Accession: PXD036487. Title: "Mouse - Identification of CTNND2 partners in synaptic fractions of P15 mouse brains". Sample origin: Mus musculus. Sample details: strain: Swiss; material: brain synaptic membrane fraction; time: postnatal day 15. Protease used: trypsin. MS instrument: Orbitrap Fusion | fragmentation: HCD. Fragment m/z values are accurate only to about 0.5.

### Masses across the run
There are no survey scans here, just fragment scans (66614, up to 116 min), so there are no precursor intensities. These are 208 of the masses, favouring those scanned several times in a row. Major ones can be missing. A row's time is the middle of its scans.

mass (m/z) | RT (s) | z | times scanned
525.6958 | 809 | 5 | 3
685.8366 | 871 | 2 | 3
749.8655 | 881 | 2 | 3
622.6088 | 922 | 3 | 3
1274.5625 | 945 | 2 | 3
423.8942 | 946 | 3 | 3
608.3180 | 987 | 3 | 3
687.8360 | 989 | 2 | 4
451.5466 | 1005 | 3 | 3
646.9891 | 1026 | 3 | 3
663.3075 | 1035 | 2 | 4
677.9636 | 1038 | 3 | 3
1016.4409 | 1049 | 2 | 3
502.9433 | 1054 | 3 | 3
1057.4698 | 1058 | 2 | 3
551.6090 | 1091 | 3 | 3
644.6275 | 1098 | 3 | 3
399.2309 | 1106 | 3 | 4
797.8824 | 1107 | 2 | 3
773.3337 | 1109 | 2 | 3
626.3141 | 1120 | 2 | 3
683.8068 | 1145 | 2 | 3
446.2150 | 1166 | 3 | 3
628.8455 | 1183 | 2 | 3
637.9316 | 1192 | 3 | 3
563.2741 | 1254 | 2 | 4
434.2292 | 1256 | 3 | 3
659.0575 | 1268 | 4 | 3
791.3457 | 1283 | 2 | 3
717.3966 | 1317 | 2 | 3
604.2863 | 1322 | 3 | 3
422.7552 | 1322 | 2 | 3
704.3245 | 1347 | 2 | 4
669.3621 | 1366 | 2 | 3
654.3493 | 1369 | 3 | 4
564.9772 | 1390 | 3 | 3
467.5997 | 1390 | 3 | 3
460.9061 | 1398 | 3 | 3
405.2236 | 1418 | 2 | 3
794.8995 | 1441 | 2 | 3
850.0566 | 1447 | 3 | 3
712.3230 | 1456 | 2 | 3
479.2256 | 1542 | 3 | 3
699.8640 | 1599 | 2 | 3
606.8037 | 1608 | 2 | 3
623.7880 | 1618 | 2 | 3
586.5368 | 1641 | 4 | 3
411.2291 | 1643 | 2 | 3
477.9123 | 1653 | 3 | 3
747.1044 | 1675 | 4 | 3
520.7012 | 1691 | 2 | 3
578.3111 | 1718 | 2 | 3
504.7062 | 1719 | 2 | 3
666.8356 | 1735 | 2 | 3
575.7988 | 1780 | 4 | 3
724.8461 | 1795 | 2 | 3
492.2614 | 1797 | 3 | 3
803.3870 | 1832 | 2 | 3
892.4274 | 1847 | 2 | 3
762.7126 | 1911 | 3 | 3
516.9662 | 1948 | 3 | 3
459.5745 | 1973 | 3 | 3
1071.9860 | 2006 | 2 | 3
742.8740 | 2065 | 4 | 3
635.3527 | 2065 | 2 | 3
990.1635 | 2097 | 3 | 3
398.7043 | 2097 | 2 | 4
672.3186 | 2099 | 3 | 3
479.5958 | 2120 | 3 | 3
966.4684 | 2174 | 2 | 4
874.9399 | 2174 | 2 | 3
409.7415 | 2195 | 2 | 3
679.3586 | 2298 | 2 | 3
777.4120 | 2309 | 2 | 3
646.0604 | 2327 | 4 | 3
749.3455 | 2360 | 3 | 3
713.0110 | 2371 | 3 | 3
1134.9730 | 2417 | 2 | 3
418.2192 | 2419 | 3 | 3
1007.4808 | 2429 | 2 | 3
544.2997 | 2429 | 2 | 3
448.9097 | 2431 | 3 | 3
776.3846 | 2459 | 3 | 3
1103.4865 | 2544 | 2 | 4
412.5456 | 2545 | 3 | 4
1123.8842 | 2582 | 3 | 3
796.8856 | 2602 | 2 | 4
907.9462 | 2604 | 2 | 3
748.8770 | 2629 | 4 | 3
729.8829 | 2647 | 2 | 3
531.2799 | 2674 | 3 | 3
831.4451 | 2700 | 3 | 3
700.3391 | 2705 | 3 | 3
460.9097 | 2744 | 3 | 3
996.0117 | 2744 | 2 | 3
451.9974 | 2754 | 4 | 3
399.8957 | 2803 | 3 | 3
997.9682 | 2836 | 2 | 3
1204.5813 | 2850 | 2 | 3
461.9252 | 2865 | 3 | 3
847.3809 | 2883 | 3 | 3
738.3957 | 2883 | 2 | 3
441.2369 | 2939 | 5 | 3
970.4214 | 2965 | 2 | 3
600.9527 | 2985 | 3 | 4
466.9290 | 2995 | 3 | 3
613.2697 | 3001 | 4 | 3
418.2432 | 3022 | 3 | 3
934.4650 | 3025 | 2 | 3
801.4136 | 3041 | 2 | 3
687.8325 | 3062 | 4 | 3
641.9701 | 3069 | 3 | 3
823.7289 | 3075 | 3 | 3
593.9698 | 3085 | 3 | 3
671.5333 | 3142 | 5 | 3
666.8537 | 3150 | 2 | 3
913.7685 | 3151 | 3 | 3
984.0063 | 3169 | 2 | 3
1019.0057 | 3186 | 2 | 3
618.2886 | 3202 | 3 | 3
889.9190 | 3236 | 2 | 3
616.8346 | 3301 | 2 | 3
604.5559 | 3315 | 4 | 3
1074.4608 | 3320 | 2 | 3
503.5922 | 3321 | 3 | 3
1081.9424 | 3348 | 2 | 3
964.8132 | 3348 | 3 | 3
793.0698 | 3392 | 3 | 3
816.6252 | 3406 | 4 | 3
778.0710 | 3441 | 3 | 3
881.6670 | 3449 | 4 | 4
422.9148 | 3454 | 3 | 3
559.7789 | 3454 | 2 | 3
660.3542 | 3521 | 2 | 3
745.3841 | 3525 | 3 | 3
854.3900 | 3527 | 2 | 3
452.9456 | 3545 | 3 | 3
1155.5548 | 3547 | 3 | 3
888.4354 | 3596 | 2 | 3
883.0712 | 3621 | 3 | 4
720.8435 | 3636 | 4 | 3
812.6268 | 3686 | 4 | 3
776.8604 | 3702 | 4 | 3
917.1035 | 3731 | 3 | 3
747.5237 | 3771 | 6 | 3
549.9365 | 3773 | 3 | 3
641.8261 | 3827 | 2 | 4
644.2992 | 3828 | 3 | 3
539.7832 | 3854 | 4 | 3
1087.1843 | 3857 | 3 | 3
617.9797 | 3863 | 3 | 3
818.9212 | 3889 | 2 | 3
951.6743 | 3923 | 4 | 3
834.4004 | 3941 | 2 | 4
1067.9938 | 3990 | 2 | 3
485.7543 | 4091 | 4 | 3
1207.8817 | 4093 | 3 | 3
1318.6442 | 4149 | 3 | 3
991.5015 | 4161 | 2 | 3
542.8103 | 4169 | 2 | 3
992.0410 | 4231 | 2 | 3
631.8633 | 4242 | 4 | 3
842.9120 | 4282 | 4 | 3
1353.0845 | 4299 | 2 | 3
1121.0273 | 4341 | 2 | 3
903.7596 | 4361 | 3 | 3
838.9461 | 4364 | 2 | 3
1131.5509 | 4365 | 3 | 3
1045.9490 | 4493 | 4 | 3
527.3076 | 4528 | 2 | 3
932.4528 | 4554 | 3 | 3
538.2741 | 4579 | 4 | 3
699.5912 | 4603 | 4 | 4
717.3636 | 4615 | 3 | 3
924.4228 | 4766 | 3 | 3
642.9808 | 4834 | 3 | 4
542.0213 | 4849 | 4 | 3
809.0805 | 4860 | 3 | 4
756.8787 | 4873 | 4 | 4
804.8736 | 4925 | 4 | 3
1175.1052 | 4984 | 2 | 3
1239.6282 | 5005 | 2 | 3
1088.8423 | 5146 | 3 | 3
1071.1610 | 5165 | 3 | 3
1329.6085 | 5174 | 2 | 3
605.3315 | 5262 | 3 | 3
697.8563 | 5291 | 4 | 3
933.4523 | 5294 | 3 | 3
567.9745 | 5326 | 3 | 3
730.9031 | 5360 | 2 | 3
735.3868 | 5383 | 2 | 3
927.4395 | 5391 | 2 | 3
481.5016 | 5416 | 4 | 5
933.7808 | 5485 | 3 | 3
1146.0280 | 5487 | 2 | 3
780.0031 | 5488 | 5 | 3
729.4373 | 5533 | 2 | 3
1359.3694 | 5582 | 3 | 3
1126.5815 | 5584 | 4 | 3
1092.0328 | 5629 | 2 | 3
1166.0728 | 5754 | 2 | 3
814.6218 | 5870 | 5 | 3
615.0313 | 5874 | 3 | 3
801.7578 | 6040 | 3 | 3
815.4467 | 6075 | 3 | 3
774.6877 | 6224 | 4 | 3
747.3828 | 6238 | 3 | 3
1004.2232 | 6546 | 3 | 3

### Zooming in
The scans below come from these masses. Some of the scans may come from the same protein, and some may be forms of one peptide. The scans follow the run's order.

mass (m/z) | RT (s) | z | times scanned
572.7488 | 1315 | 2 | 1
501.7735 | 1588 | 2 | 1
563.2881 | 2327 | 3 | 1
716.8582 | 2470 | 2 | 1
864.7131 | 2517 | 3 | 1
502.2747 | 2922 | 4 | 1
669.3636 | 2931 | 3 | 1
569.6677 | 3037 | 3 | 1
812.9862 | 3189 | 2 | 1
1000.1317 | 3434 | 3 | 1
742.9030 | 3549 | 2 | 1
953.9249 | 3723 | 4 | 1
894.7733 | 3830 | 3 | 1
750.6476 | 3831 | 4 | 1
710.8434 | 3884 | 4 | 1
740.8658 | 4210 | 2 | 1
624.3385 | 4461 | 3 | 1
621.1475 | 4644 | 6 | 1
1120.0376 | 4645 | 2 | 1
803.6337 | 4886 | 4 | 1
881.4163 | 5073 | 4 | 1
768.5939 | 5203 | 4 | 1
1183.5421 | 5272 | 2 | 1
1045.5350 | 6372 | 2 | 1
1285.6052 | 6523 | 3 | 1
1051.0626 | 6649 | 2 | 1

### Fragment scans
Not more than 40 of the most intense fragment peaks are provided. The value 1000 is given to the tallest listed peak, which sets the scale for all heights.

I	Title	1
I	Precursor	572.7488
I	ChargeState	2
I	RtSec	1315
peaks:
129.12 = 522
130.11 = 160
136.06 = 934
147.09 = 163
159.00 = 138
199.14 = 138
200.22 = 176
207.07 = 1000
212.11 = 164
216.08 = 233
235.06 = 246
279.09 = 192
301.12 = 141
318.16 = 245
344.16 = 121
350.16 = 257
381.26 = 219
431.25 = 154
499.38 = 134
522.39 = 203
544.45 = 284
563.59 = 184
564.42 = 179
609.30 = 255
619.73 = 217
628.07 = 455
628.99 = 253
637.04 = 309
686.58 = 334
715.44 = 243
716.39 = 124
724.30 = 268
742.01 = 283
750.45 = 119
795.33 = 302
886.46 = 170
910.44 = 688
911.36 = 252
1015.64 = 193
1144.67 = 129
Annotation:
- y1-H2O, 129.12
- immonium Y, 136.06
- y1, 147.09
- a2, 207.07
- b2, 235.06
- y3-NH3, 301.12
- y3, 318.16
- b3, 350.16
- y5, 522.39
- parent-H2O++, 563.59
- y6, 609.30
- y7, 724.30
- y8, 795.33
- y9, 910.44
- y9 isotope, 911.36
Putative peptide: AYDADSGFNGK (99%)
Protein: Protocadherin Fat 3 (Fat3, Q8BNA6)

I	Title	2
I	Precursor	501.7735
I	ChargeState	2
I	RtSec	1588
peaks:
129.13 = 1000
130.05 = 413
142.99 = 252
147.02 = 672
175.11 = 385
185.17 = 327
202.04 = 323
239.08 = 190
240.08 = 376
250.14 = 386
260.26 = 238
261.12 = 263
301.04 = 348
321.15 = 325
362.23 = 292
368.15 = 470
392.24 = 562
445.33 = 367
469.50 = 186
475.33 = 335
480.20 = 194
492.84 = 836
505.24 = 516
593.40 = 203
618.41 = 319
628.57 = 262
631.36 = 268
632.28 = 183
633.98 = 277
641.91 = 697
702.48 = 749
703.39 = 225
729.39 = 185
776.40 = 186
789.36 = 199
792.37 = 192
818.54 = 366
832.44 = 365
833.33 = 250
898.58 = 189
Annotation:
- y1-H2O, 129.13
- y1, 147.02
- b2-H2O, 239.08
- b2-NH3, 240.08
- y2, 250.14
- y3, 321.15
- b3-NH3, 368.15
- y4, 392.24
- b4-H2O, 480.20
- parent-H2O++, 492.84
- y5, 505.24
- b5-H2O, 593.40
- y6, 618.41
- y7-NH3, 729.39
Putative peptide: QQQLLAACK (99%)
Protein: Arf-GAP with GTPase, ANK repeat and PH domain-containing protein 2 (Agap2, Q3UHD9)

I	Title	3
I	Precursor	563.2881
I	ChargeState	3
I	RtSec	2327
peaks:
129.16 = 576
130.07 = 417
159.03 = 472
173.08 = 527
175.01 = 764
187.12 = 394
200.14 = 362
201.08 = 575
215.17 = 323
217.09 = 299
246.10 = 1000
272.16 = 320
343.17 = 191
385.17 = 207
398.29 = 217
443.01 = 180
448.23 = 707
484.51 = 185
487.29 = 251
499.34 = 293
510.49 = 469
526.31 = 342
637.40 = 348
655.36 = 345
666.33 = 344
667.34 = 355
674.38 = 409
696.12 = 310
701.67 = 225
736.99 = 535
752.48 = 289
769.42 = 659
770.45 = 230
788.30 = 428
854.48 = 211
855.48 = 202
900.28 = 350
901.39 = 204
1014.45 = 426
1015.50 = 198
Annotation:
- a1, 129.16
- y1, 175.01
- y2, 246.10
- y3-H2O, 343.17
- b6++, 385.17
- b3, 398.29
- y4, 448.23
- b4, 526.31
- b5, 655.36
- y6, 674.38
- b6, 769.42
- b6 isotope, 770.45
- y7, 788.30
- b7, 900.28
- b7 isotope, 901.39
- b8, 1014.45
- b8 isotope, 1015.50
Putative peptide: RLQQENMNLLSDAR (99%)
Protein: Girdin (Ccdc88a, Q5SNZ0)

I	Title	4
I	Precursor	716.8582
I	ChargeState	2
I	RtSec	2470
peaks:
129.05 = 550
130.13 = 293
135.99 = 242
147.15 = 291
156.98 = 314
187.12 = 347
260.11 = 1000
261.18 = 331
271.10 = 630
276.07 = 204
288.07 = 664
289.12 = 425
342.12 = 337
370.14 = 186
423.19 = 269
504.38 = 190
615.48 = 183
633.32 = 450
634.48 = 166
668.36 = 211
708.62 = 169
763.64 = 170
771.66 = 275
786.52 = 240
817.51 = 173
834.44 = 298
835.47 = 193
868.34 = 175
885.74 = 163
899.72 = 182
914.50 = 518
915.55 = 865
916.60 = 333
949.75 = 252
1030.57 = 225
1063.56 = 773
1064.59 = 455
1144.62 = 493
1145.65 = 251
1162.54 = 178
Annotation:
- a2, 129.05
- y1, 147.15
- b2, 156.98
- b3, 271.10
- y2, 276.07
- b4, 370.14
- y3, 423.19
- y5, 633.32
- y5 isotope, 634.48
- parent-NH3++, 708.62
- y7, 834.44
- y7 isotope, 835.47
- y9, 1063.56
- y9 isotope, 1064.59
- y10, 1162.54
Putative peptide: VGNVNDNSPLFEK (99%)
Protein: Protocadherin Fat 3 (Fat3, Q8BNA6)

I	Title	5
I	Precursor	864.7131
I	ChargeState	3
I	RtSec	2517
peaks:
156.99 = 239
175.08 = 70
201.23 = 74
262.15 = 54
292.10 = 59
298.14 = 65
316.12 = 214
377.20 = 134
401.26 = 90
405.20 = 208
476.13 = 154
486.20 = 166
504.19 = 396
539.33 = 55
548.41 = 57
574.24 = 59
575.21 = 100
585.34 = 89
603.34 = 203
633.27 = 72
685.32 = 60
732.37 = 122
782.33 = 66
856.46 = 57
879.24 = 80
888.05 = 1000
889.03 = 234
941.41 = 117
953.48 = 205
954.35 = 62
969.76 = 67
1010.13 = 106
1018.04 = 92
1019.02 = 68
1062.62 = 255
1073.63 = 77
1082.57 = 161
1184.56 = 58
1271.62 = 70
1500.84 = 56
Annotation:
- y1-H2O, 156.99
- y1, 175.08
- b2, 201.23
- b3-H2O, 298.14
- b3, 316.12
- a4, 401.26
- y5, 548.41
- y6, 685.32
- y15++, 782.33
- y17-H2O++ or y17-NH3++, 879.24
- y17++, 888.05
- y10, 941.41
- y18++, 953.48
- y19++, 1018.04
- y20-H2O++, 1073.63
- y20++, 1082.57
- y12, 1184.56
- y13, 1271.62
Putative peptide: LSDIEEMPNYESQDGGAAHQGSTR (99%)
Protein: Protocadherin Fat 3 (Fat3, Q8BNA6)

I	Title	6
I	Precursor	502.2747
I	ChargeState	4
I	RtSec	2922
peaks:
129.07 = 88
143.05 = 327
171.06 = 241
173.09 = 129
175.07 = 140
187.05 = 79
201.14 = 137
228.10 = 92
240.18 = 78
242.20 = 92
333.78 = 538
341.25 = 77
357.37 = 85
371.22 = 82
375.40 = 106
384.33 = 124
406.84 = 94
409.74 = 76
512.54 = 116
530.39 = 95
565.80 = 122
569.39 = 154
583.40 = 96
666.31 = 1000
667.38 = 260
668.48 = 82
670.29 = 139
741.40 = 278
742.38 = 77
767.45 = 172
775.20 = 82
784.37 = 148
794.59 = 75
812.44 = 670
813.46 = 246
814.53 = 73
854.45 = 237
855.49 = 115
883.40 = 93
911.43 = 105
Annotation:
- y1, 175.07
- y6++, 333.78
- a3 or b7++, 371.22
- y7++, 384.33
- b8++, 406.84
- y4 or y10++, 512.54
- y5, 569.39
- y6, 666.31
- y6 isotope, 667.38
- b6, 670.29
- b7, 741.40
- b7 isotope, 742.38
- y7, 767.45
- b8-H2O, 794.59
- b8, 812.44
- b8 isotope, 813.46
- y8, 854.45
- y8 isotope, 855.49
- b9, 911.43
Putative peptide: ELRAEAAAVAGLSTPGSLHR (99%)
Protein: Arf-GAP with GTPase, ANK repeat and PH domain-containing protein 2 (Agap2, Q3UHD9)

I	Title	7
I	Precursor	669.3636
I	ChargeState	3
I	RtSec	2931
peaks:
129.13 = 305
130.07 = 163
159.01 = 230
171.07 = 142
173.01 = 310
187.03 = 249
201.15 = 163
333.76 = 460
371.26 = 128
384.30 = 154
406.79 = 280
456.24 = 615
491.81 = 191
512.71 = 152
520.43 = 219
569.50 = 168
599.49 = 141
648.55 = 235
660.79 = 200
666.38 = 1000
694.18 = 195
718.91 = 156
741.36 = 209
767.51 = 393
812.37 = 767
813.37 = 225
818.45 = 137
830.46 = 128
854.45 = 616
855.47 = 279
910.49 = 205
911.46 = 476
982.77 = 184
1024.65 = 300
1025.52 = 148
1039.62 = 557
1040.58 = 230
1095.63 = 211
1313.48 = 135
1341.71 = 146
The same neutral mass as scan 6, in a different charge state and at about the same time. The peaks in common include scan 6's b8++, b9, y5, y6, y6++, y7, y7++ and y8.
Annotation:
- y6++, 333.76
- a3 or b7++, 371.26
- y7++, 384.30
- b8++, 406.79
- b9++, 456.24
- b10++, 491.81
- y10++, 512.71
- b11++, 520.43
- y5, 569.50
- y6, 666.38
- b7, 741.36
- y7, 767.51
- b8, 812.37
- b8 isotope, 813.37
- y8, 854.45
- y8 isotope, 855.47
- b9, 911.46
- y10, 1024.65
- y10 isotope, 1025.52
- b11, 1039.62
- b11 isotope, 1040.58
- y11, 1095.63
Putative peptide: ELRAEAAAVAGLSTPGSLHR (99%)
Protein: Arf-GAP with GTPase, ANK repeat and PH domain-containing protein 2 (Agap2, Q3UHD9)

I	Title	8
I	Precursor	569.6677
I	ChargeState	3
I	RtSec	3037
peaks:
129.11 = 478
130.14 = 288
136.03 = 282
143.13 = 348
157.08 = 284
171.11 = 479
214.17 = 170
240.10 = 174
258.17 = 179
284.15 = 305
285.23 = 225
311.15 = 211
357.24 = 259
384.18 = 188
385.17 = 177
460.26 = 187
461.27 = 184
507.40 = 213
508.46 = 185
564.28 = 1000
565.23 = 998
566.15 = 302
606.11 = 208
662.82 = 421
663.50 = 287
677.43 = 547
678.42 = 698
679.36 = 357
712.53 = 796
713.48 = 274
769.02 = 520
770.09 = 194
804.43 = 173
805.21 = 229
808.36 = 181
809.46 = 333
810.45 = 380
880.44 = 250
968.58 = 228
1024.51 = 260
Annotation:
- y1-H2O, 129.11
- a2, 143.13
- b2, 171.11
- b3, 284.15
- y3, 357.24
- y11++, 606.11
- y12++, 662.82
- y13++, 712.53
- y14++, 769.02
- y15++, 804.43
Putative peptide: VAIVNAVGNRLNEPLK (99%)
Protein: Protocadherin Fat 3 (Fat3, Q8BNA6)

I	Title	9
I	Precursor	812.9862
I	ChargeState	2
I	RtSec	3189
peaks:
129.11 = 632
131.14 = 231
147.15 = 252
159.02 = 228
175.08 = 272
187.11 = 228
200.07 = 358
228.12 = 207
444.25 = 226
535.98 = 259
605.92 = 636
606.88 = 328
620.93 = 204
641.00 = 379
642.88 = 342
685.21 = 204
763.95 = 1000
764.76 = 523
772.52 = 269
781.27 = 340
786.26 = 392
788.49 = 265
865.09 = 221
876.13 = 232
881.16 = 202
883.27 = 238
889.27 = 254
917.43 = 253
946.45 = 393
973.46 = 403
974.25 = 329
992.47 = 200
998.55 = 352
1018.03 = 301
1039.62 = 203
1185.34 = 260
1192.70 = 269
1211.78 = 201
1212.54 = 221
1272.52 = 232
Annotation:
- b2, 129.11
- y1, 147.15
- b3, 200.07
- y6, 685.21
- y7, 786.26
- y9, 998.55
- y11, 1212.54
Putative peptide: GAAVNLTLVTPEKAIK (90%)
Protein: Mitochondrial glutamate carrier 1 (Slc25a22, Q9D6M3) (or a close relative)

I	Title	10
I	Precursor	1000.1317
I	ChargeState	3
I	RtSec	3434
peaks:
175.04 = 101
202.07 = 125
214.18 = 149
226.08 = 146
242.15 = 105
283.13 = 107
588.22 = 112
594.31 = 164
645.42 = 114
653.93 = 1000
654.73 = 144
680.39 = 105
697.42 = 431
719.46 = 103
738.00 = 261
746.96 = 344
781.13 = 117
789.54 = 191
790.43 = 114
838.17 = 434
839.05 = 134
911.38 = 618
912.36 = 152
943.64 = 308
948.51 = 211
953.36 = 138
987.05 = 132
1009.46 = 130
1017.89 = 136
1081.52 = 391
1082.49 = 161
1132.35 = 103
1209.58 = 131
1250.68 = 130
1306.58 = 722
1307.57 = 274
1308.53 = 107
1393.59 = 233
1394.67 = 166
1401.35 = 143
Annotation:
- y1, 175.04
- a2, 214.18
- b2, 242.15
- y6, 594.31
- y13++, 653.93
- b6-NH3, 680.39
- b6 or y14++, 697.42
- b13++, 746.96
- b15-H2O++, 838.17
- y9, 911.38
- y9 isotope, 912.36
- y11, 1081.52
- y11 isotope, 1082.49
- y12, 1209.58
- y13, 1306.58
- y13 isotope, 1307.57
- y14, 1393.59
- y14 isotope, 1394.67
Putative peptide: QLVNNKDTTSFEDISPQGISDDSSTGSR (90%)
Protein: Girdin (Ccdc88a, Q5SNZ0)

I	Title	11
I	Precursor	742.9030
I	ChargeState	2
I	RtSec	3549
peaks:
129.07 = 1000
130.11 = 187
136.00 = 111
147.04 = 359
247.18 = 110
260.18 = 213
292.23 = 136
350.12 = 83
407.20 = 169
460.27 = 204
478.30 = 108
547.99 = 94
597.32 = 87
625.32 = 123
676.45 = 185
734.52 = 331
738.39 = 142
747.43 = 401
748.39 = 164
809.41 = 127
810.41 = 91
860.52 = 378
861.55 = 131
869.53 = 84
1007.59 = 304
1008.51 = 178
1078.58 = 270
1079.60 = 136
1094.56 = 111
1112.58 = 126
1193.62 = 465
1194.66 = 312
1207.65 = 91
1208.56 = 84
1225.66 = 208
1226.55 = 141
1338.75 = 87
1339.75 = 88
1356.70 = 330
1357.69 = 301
Annotation:
- y1-H2O, 129.07
- immonium Y, 136.00
- y1, 147.04
- y2, 260.18
- b2, 292.23
- b3, 407.20
- y4 or b4-H2O, 460.27
- b4, 478.30
- a5 or y11++, 597.32
- b5, 625.32
- y6, 676.45
- b6, 738.39
- y7, 747.43
- y7 isotope, 748.39
- b7, 809.41
- y8, 860.52
- y8 isotope, 861.55
- y9, 1007.59
- y10, 1078.58
- y10 isotope, 1079.60
- b10-H2O, 1094.56
- b10, 1112.58
- y11, 1193.62
- y11 isotope, 1194.66
- b11-H2O, 1207.65
- b11, 1225.66
- b11 isotope, 1226.55
- b12, 1338.75
- y12-NH3, 1339.75
- y12, 1356.70
- y12 isotope, 1357.69
Putative peptide: KYDAFLASESLIK (99%)
Protein: Large ribosomal subunit protein uL1 (Rpl10a, P53026)

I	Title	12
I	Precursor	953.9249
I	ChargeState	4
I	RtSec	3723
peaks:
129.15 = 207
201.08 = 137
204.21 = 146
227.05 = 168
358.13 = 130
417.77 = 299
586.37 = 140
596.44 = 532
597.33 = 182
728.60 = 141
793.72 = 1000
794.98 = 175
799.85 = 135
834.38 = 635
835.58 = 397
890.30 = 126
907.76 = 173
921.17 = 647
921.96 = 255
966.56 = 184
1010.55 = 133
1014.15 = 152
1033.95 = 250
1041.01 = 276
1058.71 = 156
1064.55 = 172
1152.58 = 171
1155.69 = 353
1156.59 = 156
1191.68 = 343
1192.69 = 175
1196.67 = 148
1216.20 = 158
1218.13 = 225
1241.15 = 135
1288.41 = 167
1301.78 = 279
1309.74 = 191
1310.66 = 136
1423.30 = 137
Annotation:
- y1-H2O, 129.15
- a2, 201.08
- y7++, 417.77
- y10++, 596.44
- y7, 834.38
- y7 isotope, 835.58
- y19++, 1033.95
- y21++, 1155.69
- y10, 1191.68
- y10 isotope, 1192.69
- b24++, 1216.20
- b28++, 1423.30
Putative peptide: DLKGPSSQEDESGGLEDSPDRGACSTPEMPQFESVK at M+3 (55%); or another sequence or form (45%)
Protein: Band 4.1-like protein 1 (Epb41l1, Q9Z2H5), if the peptide is right

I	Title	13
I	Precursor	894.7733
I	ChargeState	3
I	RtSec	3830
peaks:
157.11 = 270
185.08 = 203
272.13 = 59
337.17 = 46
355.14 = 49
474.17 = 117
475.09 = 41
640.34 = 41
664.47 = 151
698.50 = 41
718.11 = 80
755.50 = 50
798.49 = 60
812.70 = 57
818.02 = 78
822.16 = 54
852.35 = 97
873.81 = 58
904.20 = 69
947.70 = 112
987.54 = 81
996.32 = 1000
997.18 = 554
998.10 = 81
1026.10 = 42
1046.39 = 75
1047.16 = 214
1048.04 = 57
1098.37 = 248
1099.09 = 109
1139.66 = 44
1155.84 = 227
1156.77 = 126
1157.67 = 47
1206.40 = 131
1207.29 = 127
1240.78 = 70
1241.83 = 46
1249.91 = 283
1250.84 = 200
Annotation:
- a2, 157.11
- b2, 185.08
- b3, 272.13
- b4-H2O, 355.14
- y4, 474.17
- y4 isotope, 475.09
- y6-H2O, 640.34
- y19+++ or b14-H2O++, 664.47
- y13++, 718.11
- y7, 755.50
- y15++, 818.02
- y8, 852.35
- y17++, 904.20
- y18++, 947.70
- y19++, 996.32
- y20++, 1046.39
- y21++, 1098.37
- y22++, 1155.84
- y23++, 1206.40
- y24++, 1249.91
Putative peptide: ALSTDCTPSGDLSPLSREPPPSPMVK (99%)
Protein: Arf-GAP with GTPase, ANK repeat and PH domain-containing protein 2 (Agap2, Q3UHD9)

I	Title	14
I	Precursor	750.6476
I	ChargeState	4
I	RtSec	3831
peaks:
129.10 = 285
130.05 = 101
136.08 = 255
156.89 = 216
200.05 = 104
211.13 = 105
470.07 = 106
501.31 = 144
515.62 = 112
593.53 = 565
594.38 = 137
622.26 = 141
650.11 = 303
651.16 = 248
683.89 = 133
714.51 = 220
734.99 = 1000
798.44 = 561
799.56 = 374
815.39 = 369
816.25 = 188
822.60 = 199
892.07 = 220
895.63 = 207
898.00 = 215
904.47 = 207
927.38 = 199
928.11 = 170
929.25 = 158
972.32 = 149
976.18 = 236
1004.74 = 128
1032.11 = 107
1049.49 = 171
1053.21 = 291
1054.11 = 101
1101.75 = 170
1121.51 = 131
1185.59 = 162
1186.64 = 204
Annotation:
- a1, 129.10
- b2++, 136.08
- b12++ or y13++, 622.26
- y24+++, 734.99
- b7, 798.44
- b7 isotope, 799.56
- y9, 815.39
- y9 isotope, 816.25
- y18++, 822.60
- b8, 895.63
- y20++, 927.38
- y21++, 976.18
- y22++, 1004.74
- b10, 1049.49
- y23++, 1053.21
- y24++, 1101.75
Putative peptide: RLSLWAAPPGPPLSGGLSPDSKPGGAPSSSR (90%)
Protein: Arf-GAP with GTPase, ANK repeat and PH domain-containing protein 2 (Agap2, Q3UHD9)

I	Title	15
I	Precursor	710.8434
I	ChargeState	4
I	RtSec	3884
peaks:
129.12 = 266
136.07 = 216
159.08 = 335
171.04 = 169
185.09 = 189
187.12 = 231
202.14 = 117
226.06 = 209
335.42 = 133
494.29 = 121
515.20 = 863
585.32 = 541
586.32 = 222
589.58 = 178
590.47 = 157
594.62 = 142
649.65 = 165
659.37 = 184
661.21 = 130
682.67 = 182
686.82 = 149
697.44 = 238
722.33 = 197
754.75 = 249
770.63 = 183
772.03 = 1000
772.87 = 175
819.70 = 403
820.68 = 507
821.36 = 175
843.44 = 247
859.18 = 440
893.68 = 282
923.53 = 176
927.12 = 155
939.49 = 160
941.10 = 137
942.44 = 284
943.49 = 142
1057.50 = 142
Annotation:
- b2-NH3, 185.09
- b2, 202.14
- y13+++, 515.20
- y5, 585.32
- y5 isotope, 586.32
- b13++, 649.65
- y11++, 659.37
- y6, 722.33
- y13++, 772.03
- b8, 843.44
- y16++, 893.68
- b18-H2O++, 927.12
- y17-H2O++, 941.10
- b9, 942.44
- b9 isotope, 943.49
- y9, 1057.50
Putative peptide: SNLDKGLDVLGGEPQEMSTFHPESPR (90%)
Protein: Protocadherin Fat 3 (Fat3, Q8BNA6)

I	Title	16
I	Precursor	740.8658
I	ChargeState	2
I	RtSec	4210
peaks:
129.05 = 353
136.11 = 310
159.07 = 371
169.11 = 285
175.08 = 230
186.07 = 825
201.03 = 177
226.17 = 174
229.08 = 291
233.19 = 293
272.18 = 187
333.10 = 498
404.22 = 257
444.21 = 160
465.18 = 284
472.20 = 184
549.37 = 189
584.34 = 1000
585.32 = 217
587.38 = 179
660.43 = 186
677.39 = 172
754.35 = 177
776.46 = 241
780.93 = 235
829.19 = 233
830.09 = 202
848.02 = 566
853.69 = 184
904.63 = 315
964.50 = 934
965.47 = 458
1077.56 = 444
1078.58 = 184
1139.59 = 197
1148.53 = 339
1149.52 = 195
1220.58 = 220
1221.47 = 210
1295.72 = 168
Annotation:
- y1-H2O, 129.05
- immonium W, 159.07
- b2-NH3, 169.11
- b2, 186.07
- b3 or y2, 333.10
- b4, 404.22
- y3-H2O, 444.21
- y4, 549.37
- y5, 677.39
- y6, 776.46
- y8, 964.50
- y8 isotope, 965.47
- y9, 1077.56
- y9 isotope, 1078.58
- y10, 1148.53
- y10 isotope, 1149.52
- y11, 1295.72
Putative peptide: GQFALGMVQSEWK (99%)
Protein: Protocadherin Fat 3 (Fat3, Q8BNA6)

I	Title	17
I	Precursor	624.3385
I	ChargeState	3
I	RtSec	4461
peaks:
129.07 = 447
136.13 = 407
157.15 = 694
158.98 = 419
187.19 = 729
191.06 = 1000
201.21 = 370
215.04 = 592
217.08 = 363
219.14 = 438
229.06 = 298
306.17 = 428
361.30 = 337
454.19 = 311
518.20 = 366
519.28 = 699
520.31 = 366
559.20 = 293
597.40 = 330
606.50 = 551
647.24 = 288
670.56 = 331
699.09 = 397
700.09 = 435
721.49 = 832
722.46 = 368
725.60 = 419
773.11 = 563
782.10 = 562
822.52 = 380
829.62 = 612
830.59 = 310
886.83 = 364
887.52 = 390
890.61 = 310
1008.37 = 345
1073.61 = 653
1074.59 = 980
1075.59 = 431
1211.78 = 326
Annotation:
- y1-H2O, 157.15
- a2, 187.19
- b2, 215.04
- b4-H2O++, 229.06
- y5, 519.28
- y13-NH3++, 647.24
- y14++, 699.09
- y17++, 886.83
- y11, 1073.61
Putative peptide: VDLFSVHPTSGVISLSGR (90%)
Protein: Protocadherin Fat 3 (Fat3, Q8BNA6)

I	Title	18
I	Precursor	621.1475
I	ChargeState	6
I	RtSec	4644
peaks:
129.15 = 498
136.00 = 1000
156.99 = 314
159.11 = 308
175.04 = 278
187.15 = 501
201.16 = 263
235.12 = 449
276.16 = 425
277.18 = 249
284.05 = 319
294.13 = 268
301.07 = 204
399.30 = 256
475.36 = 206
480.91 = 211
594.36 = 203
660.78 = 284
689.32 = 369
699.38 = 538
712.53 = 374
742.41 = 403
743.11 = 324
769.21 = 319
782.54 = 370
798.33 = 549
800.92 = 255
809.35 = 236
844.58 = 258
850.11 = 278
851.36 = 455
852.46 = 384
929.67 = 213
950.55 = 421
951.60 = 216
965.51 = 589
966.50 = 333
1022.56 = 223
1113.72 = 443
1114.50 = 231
Annotation:
- immonium Y, 136.00
- y1, 175.04
- y3++, 201.16
- a2, 235.12
- y12++, 712.53
- y19+++, 743.11
- y19++, 1113.72
Putative peptide: YVTLSSNGFLLYHPSINDYIHSTHGKEMDLLR at M+1 (55%); or another sequence or form (45%)
Protein: Arf-GAP with GTPase, ANK repeat and PH domain-containing protein 2 (Agap2, Q3UHD9), if the peptide is right

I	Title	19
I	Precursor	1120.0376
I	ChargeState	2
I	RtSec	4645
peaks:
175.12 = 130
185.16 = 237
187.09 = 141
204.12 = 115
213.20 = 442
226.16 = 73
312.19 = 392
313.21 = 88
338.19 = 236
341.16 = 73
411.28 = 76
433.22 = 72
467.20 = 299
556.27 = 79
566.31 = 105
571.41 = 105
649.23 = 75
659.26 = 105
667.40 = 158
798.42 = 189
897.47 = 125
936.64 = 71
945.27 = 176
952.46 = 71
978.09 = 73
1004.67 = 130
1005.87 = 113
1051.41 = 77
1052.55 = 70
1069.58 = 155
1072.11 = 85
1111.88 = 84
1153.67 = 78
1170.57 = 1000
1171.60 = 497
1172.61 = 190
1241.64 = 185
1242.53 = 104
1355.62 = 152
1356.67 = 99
Annotation:
- y1, 175.12
- a2, 185.16
- b2, 213.20
- b3, 312.19
- y2, 338.19
- b4, 411.28
- y3, 467.20
- y4, 566.31
- y5-H2O, 649.23
- y5, 667.40
- y6, 798.42
- y7, 945.27
- b10-H2O, 1051.41
- b10, 1069.58
- parent-NH3++, 1111.88
- y9-NH3, 1153.67
- y9, 1170.57
- y9 isotope, 1171.60
- y10, 1241.64
- y10 isotope, 1242.53
- y11, 1355.62
- y11 isotope, 1356.67
Putative peptide: VIVVDENDNAPQFMTVEYR (99%)
Protein: Protocadherin Fat 3 (Fat3, Q8BNA6)

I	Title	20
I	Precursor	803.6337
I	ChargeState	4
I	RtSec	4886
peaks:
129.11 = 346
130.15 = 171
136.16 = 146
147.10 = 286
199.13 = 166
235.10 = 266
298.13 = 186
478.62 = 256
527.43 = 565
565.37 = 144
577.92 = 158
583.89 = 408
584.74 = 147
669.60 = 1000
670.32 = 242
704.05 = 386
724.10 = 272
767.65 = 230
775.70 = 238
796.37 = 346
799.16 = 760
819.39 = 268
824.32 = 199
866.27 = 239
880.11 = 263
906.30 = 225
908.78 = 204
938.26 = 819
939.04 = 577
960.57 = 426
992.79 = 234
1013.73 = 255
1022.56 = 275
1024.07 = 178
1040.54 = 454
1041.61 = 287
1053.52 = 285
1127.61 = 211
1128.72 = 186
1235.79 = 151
Annotation:
- y1-H2O, 129.11
- y1, 147.10
- b2, 235.10
- y14+++ or y9++, 527.43
- y10++, 583.89
- y6-H2O, 670.32
- parent-H2O++++, 799.16
- y7, 819.39
- y26+++, 960.57
- b28+++ or y28+++, 1022.56
- y9, 1053.52
Putative peptide: FSVCVLGDQQHCDEAKAVDIPHMDIEALK (90%)
Protein: a variant or close relative of Large ribosomal subunit protein uL1 (Rpl10a, P53026)

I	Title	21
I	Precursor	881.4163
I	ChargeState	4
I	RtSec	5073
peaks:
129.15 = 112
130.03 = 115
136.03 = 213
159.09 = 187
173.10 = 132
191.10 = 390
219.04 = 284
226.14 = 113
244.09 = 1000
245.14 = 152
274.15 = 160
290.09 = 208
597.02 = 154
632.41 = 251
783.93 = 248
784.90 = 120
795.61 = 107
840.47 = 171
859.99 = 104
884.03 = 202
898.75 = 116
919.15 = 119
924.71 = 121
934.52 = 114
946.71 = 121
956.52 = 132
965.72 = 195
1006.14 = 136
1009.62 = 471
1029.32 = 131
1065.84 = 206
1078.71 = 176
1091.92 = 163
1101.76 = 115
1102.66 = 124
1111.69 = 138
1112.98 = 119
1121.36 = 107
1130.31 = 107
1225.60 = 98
Annotation:
- y1-NH3, 130.03
- immonium Y, 136.03
- a2, 191.10
- b2, 219.04
- y2-H2O, 226.14
- y2, 244.09
- b3, 290.09
- b11++, 597.02
- b12++, 632.41
- y14++, 783.93
- y15++, 840.47
- y16++, 884.03
- y8-NH3, 934.52
- y17-H2O++, 956.52
- y17++, 965.72
- y28+++, 1029.32
- y19++, 1065.84
- y20++, 1130.31
Putative peptide: AFAFDKDEGPNAEISYSIVDGNDDGKFFIDPK at M+1 (90%)
Protein: Protocadherin Fat 3 (Fat3, Q8BNA6)

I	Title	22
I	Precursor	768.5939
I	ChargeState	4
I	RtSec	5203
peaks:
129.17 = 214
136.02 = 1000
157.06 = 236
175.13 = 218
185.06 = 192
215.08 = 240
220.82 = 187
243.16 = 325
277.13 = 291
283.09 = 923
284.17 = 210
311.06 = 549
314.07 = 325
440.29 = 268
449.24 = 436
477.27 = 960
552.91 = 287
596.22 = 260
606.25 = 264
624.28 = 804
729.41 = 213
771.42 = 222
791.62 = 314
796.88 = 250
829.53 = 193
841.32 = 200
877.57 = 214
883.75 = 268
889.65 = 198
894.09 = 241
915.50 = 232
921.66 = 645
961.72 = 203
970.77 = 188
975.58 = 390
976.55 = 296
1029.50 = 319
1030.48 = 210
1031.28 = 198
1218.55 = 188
Annotation:
- immonium Y, 136.02
- y1-H2O, 157.06
- y1, 175.13
- y3++, 220.82
- y4++ or b4++, 277.13
- a2, 283.09
- b2, 311.06
- y3, 440.29
- y9++, 552.91
- y5-H2O, 606.25
- y5, 624.28
- y18+++, 729.41
- y6, 771.42
- y20+++, 796.88
- y22+++, 883.75
- y15++, 921.66
- y8, 975.58
- y8 isotope, 976.55
- y10, 1218.55
Putative peptide: YFLEMSDTKDMSEFENEGFFALHQR (99%)
Protein: Protein kinase C theta type (Prkcq, Q02111)

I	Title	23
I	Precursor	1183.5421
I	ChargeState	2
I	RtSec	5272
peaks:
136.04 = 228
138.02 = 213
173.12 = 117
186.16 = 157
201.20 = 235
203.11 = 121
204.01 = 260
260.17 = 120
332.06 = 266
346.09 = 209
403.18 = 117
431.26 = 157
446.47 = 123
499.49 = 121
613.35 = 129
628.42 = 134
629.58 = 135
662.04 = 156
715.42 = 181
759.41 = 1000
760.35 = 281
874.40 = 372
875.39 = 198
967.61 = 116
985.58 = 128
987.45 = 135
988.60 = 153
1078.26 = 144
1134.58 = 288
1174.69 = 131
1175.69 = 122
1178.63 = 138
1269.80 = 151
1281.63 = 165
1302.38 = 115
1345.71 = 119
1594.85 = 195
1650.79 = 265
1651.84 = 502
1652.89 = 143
Annotation:
- y2, 260.17
- b3-H2O, 346.09
- y7, 759.41
- y7 isotope, 760.35
- y8, 874.40
- y8 isotope, 875.39
- y9, 987.45
- y10, 1134.58
- parent-H2O++, 1174.69
- y11, 1281.63
Putative peptide: YSLYGSGNNEFFLDPESGELK (90%)
Protein: Protocadherin Fat 3 (Fat3, Q8BNA6)

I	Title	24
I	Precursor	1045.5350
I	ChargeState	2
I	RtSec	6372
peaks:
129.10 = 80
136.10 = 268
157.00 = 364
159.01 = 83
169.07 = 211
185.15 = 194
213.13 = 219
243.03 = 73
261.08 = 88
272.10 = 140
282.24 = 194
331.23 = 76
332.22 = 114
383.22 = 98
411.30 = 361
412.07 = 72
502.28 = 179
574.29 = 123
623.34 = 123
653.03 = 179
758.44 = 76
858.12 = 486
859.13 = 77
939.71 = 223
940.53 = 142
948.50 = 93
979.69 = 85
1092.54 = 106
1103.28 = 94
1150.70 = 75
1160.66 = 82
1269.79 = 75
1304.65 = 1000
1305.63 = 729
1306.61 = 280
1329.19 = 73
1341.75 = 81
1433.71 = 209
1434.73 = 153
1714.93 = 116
Annotation:
- immonium Y, 136.10
- y1-H2O, 157.00
- a2, 185.15
- b2, 213.13
- y2, 272.10
- y4, 502.28
- y12++, 653.03
- a7, 758.44
- y16++, 858.12
- y17++, 939.71
- y8, 948.50
- y10, 1092.54
- y12, 1304.65
- y12 isotope, 1305.63
- y13, 1433.71
- y13 isotope, 1434.73
- y16, 1714.93
Putative peptide: VLYPALEPDGSALFDMVPR (90%)
Protein: Protocadherin gamma B6 (Pcdhgb6, Q91XX4)

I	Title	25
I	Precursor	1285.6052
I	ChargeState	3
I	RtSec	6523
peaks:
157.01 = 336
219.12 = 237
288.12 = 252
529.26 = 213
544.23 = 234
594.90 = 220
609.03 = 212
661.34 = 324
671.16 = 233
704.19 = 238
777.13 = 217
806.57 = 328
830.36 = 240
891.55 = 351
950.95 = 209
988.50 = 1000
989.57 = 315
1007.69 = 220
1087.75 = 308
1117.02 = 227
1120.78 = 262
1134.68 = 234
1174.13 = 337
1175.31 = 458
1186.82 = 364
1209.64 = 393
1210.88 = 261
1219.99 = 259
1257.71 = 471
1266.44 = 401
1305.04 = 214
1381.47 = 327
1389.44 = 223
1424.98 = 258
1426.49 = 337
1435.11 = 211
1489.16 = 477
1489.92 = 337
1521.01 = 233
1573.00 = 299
Annotation:
- b2, 219.12
- b3-H2O, 288.12
- y10++, 544.23
- y11++, 609.03
- y6, 661.34
- y8, 891.55
- y9, 988.50
- y9 isotope, 989.57
- y10, 1087.75
- y20++, 1117.02
- y22++, 1174.13
- y23++, 1209.64
- y24++, 1266.44
- y26++, 1381.47
- y27++ or b27-H2O++, 1424.98
- y28++, 1489.16
- y14, 1573.00
Putative peptide: SMSMNDLVQSMVLAGGQWTGSTENLEVPDDISTGKR at M+1 (80%); or another sequence or form (20%)
Protein: Girdin (Ccdc88a, Q5SNZ0), if the peptide is right

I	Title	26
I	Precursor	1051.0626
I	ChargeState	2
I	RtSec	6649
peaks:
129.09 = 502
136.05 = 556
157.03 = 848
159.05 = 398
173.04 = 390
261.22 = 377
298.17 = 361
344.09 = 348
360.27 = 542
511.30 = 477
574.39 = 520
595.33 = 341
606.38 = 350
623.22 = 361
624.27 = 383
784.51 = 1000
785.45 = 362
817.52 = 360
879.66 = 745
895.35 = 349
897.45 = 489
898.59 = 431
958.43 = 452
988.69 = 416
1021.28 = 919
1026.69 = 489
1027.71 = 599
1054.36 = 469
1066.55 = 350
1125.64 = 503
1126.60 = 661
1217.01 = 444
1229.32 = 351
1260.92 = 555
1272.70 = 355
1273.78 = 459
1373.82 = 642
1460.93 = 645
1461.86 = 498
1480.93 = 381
Annotation:
- y1-H2O, 129.09
- b2, 173.04
- y2, 261.22
- b4, 344.09
- y3, 360.27
- y5, 574.39
- b7-H2O, 623.22
- b7-NH3, 624.27
- y7, 784.51
- y7 isotope, 785.45
- y16++, 879.66
- b10-H2O, 958.43
- y9, 1026.69
- y10, 1125.64
- y11, 1272.70
- y12, 1373.82
- y13, 1460.93
- y13 isotope, 1461.86
Putative peptide: DGGNPSLSTFVELPITIVNK (99%)
Protein: Protocadherin Fat 3 (Fat3, Q8BNA6)

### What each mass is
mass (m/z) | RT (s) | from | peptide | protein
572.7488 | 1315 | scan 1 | AYDADSGFNGK | Fat3
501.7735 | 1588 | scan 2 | QQQLLAACK | Agap2
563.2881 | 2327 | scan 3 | RLQQENMNLLSDAR | Ccdc88a
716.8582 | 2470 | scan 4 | VGNVNDNSPLFEK | Fat3
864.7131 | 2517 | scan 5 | LSDIEEMPNYESQDGGAAHQGSTR | Fat3
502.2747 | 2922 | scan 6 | ELRAEAAAVAGLSTPGSLHR | Agap2
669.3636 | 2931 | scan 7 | ELRAEAAAVAGLSTPGSLHR | Agap2
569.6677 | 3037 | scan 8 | VAIVNAVGNRLNEPLK | Fat3
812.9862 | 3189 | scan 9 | GAAVNLTLVTPEKAIK | Slc25a22 (or a close relative)
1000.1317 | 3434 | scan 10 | QLVNNKDTTSFEDISPQGISDDSSTGSR | Ccdc88a
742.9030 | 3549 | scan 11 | KYDAFLASESLIK | Rpl10a
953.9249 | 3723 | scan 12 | DLKGPSSQEDESGGLEDSPDRGACSTPEMPQFESVK at M+3 (uncertain) | Epb41l1, if the peptide is right
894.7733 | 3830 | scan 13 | ALSTDCTPSGDLSPLSREPPPSPMVK | Agap2
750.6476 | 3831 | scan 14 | RLSLWAAPPGPPLSGGLSPDSKPGGAPSSSR | Agap2
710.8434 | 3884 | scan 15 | SNLDKGLDVLGGEPQEMSTFHPESPR | Fat3
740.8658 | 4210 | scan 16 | GQFALGMVQSEWK | Fat3
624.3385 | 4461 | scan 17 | VDLFSVHPTSGVISLSGR | Fat3
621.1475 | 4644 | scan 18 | YVTLSSNGFLLYHPSINDYIHSTHGKEMDLLR at M+1 (uncertain) | Agap2, if the peptide is right
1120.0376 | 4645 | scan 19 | VIVVDENDNAPQFMTVEYR | Fat3
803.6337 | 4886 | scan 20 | FSVCVLGDQQHCDEAKAVDIPHMDIEALK | a variant or close relative of Rpl10a
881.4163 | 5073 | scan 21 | AFAFDKDEGPNAEISYSIVDGNDDGKFFIDPK at M+1 | Fat3
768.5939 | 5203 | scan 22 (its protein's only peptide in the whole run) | YFLEMSDTKDMSEFENEGFFALHQR | Prkcq (rests on one peptide)
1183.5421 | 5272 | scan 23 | YSLYGSGNNEFFLDPESGELK | Fat3
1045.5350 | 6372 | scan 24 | VLYPALEPDGSALFDMVPR | Pcdhgb6
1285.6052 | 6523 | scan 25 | SMSMNDLVQSMVLAGGQWTGSTENLEVPDDISTGKR at M+1 (uncertain) | Ccdc88a, if the peptide is right
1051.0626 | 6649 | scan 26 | DGGNPSLSTFVELPITIVNK | Fat3

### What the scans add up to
- Scans 1, 4, 5, 8, 15, 16, 17, 19, 21, 23 and 26: 11 peptides of Protocadherin Fat 3 (Fat3, Q8BNA6). These scans cover residues 200-217, 567-579, 749-759, 1277-1308, 2000-2015, 2161-2180, 2587-2605, 2970-2982, 3065-3085, 4245-4270 and 4363-4386 of its 4555 residues.
- Scans 2, 6, 7, 13 and 14: 4 peptides of Arf-GAP with GTPase, ANK repeat and PH domain-containing protein 2 (Agap2, Q3UHD9). These scans cover residues 111-141, 566-574, 616-635 and 800-825 of its 1186 residues. Scan 18 may belong here too.
- Scans 3 and 10: 2 peptides of Girdin (Ccdc88a, Q5SNZ0). These scans cover residues 290-303 and 1553-1580 of its 1873 residues. Scan 25 may belong here too.
- Scans 11 and 20: 2 peptides of Large ribosomal subunit protein uL1 (Rpl10a, P53026) or of its close relatives.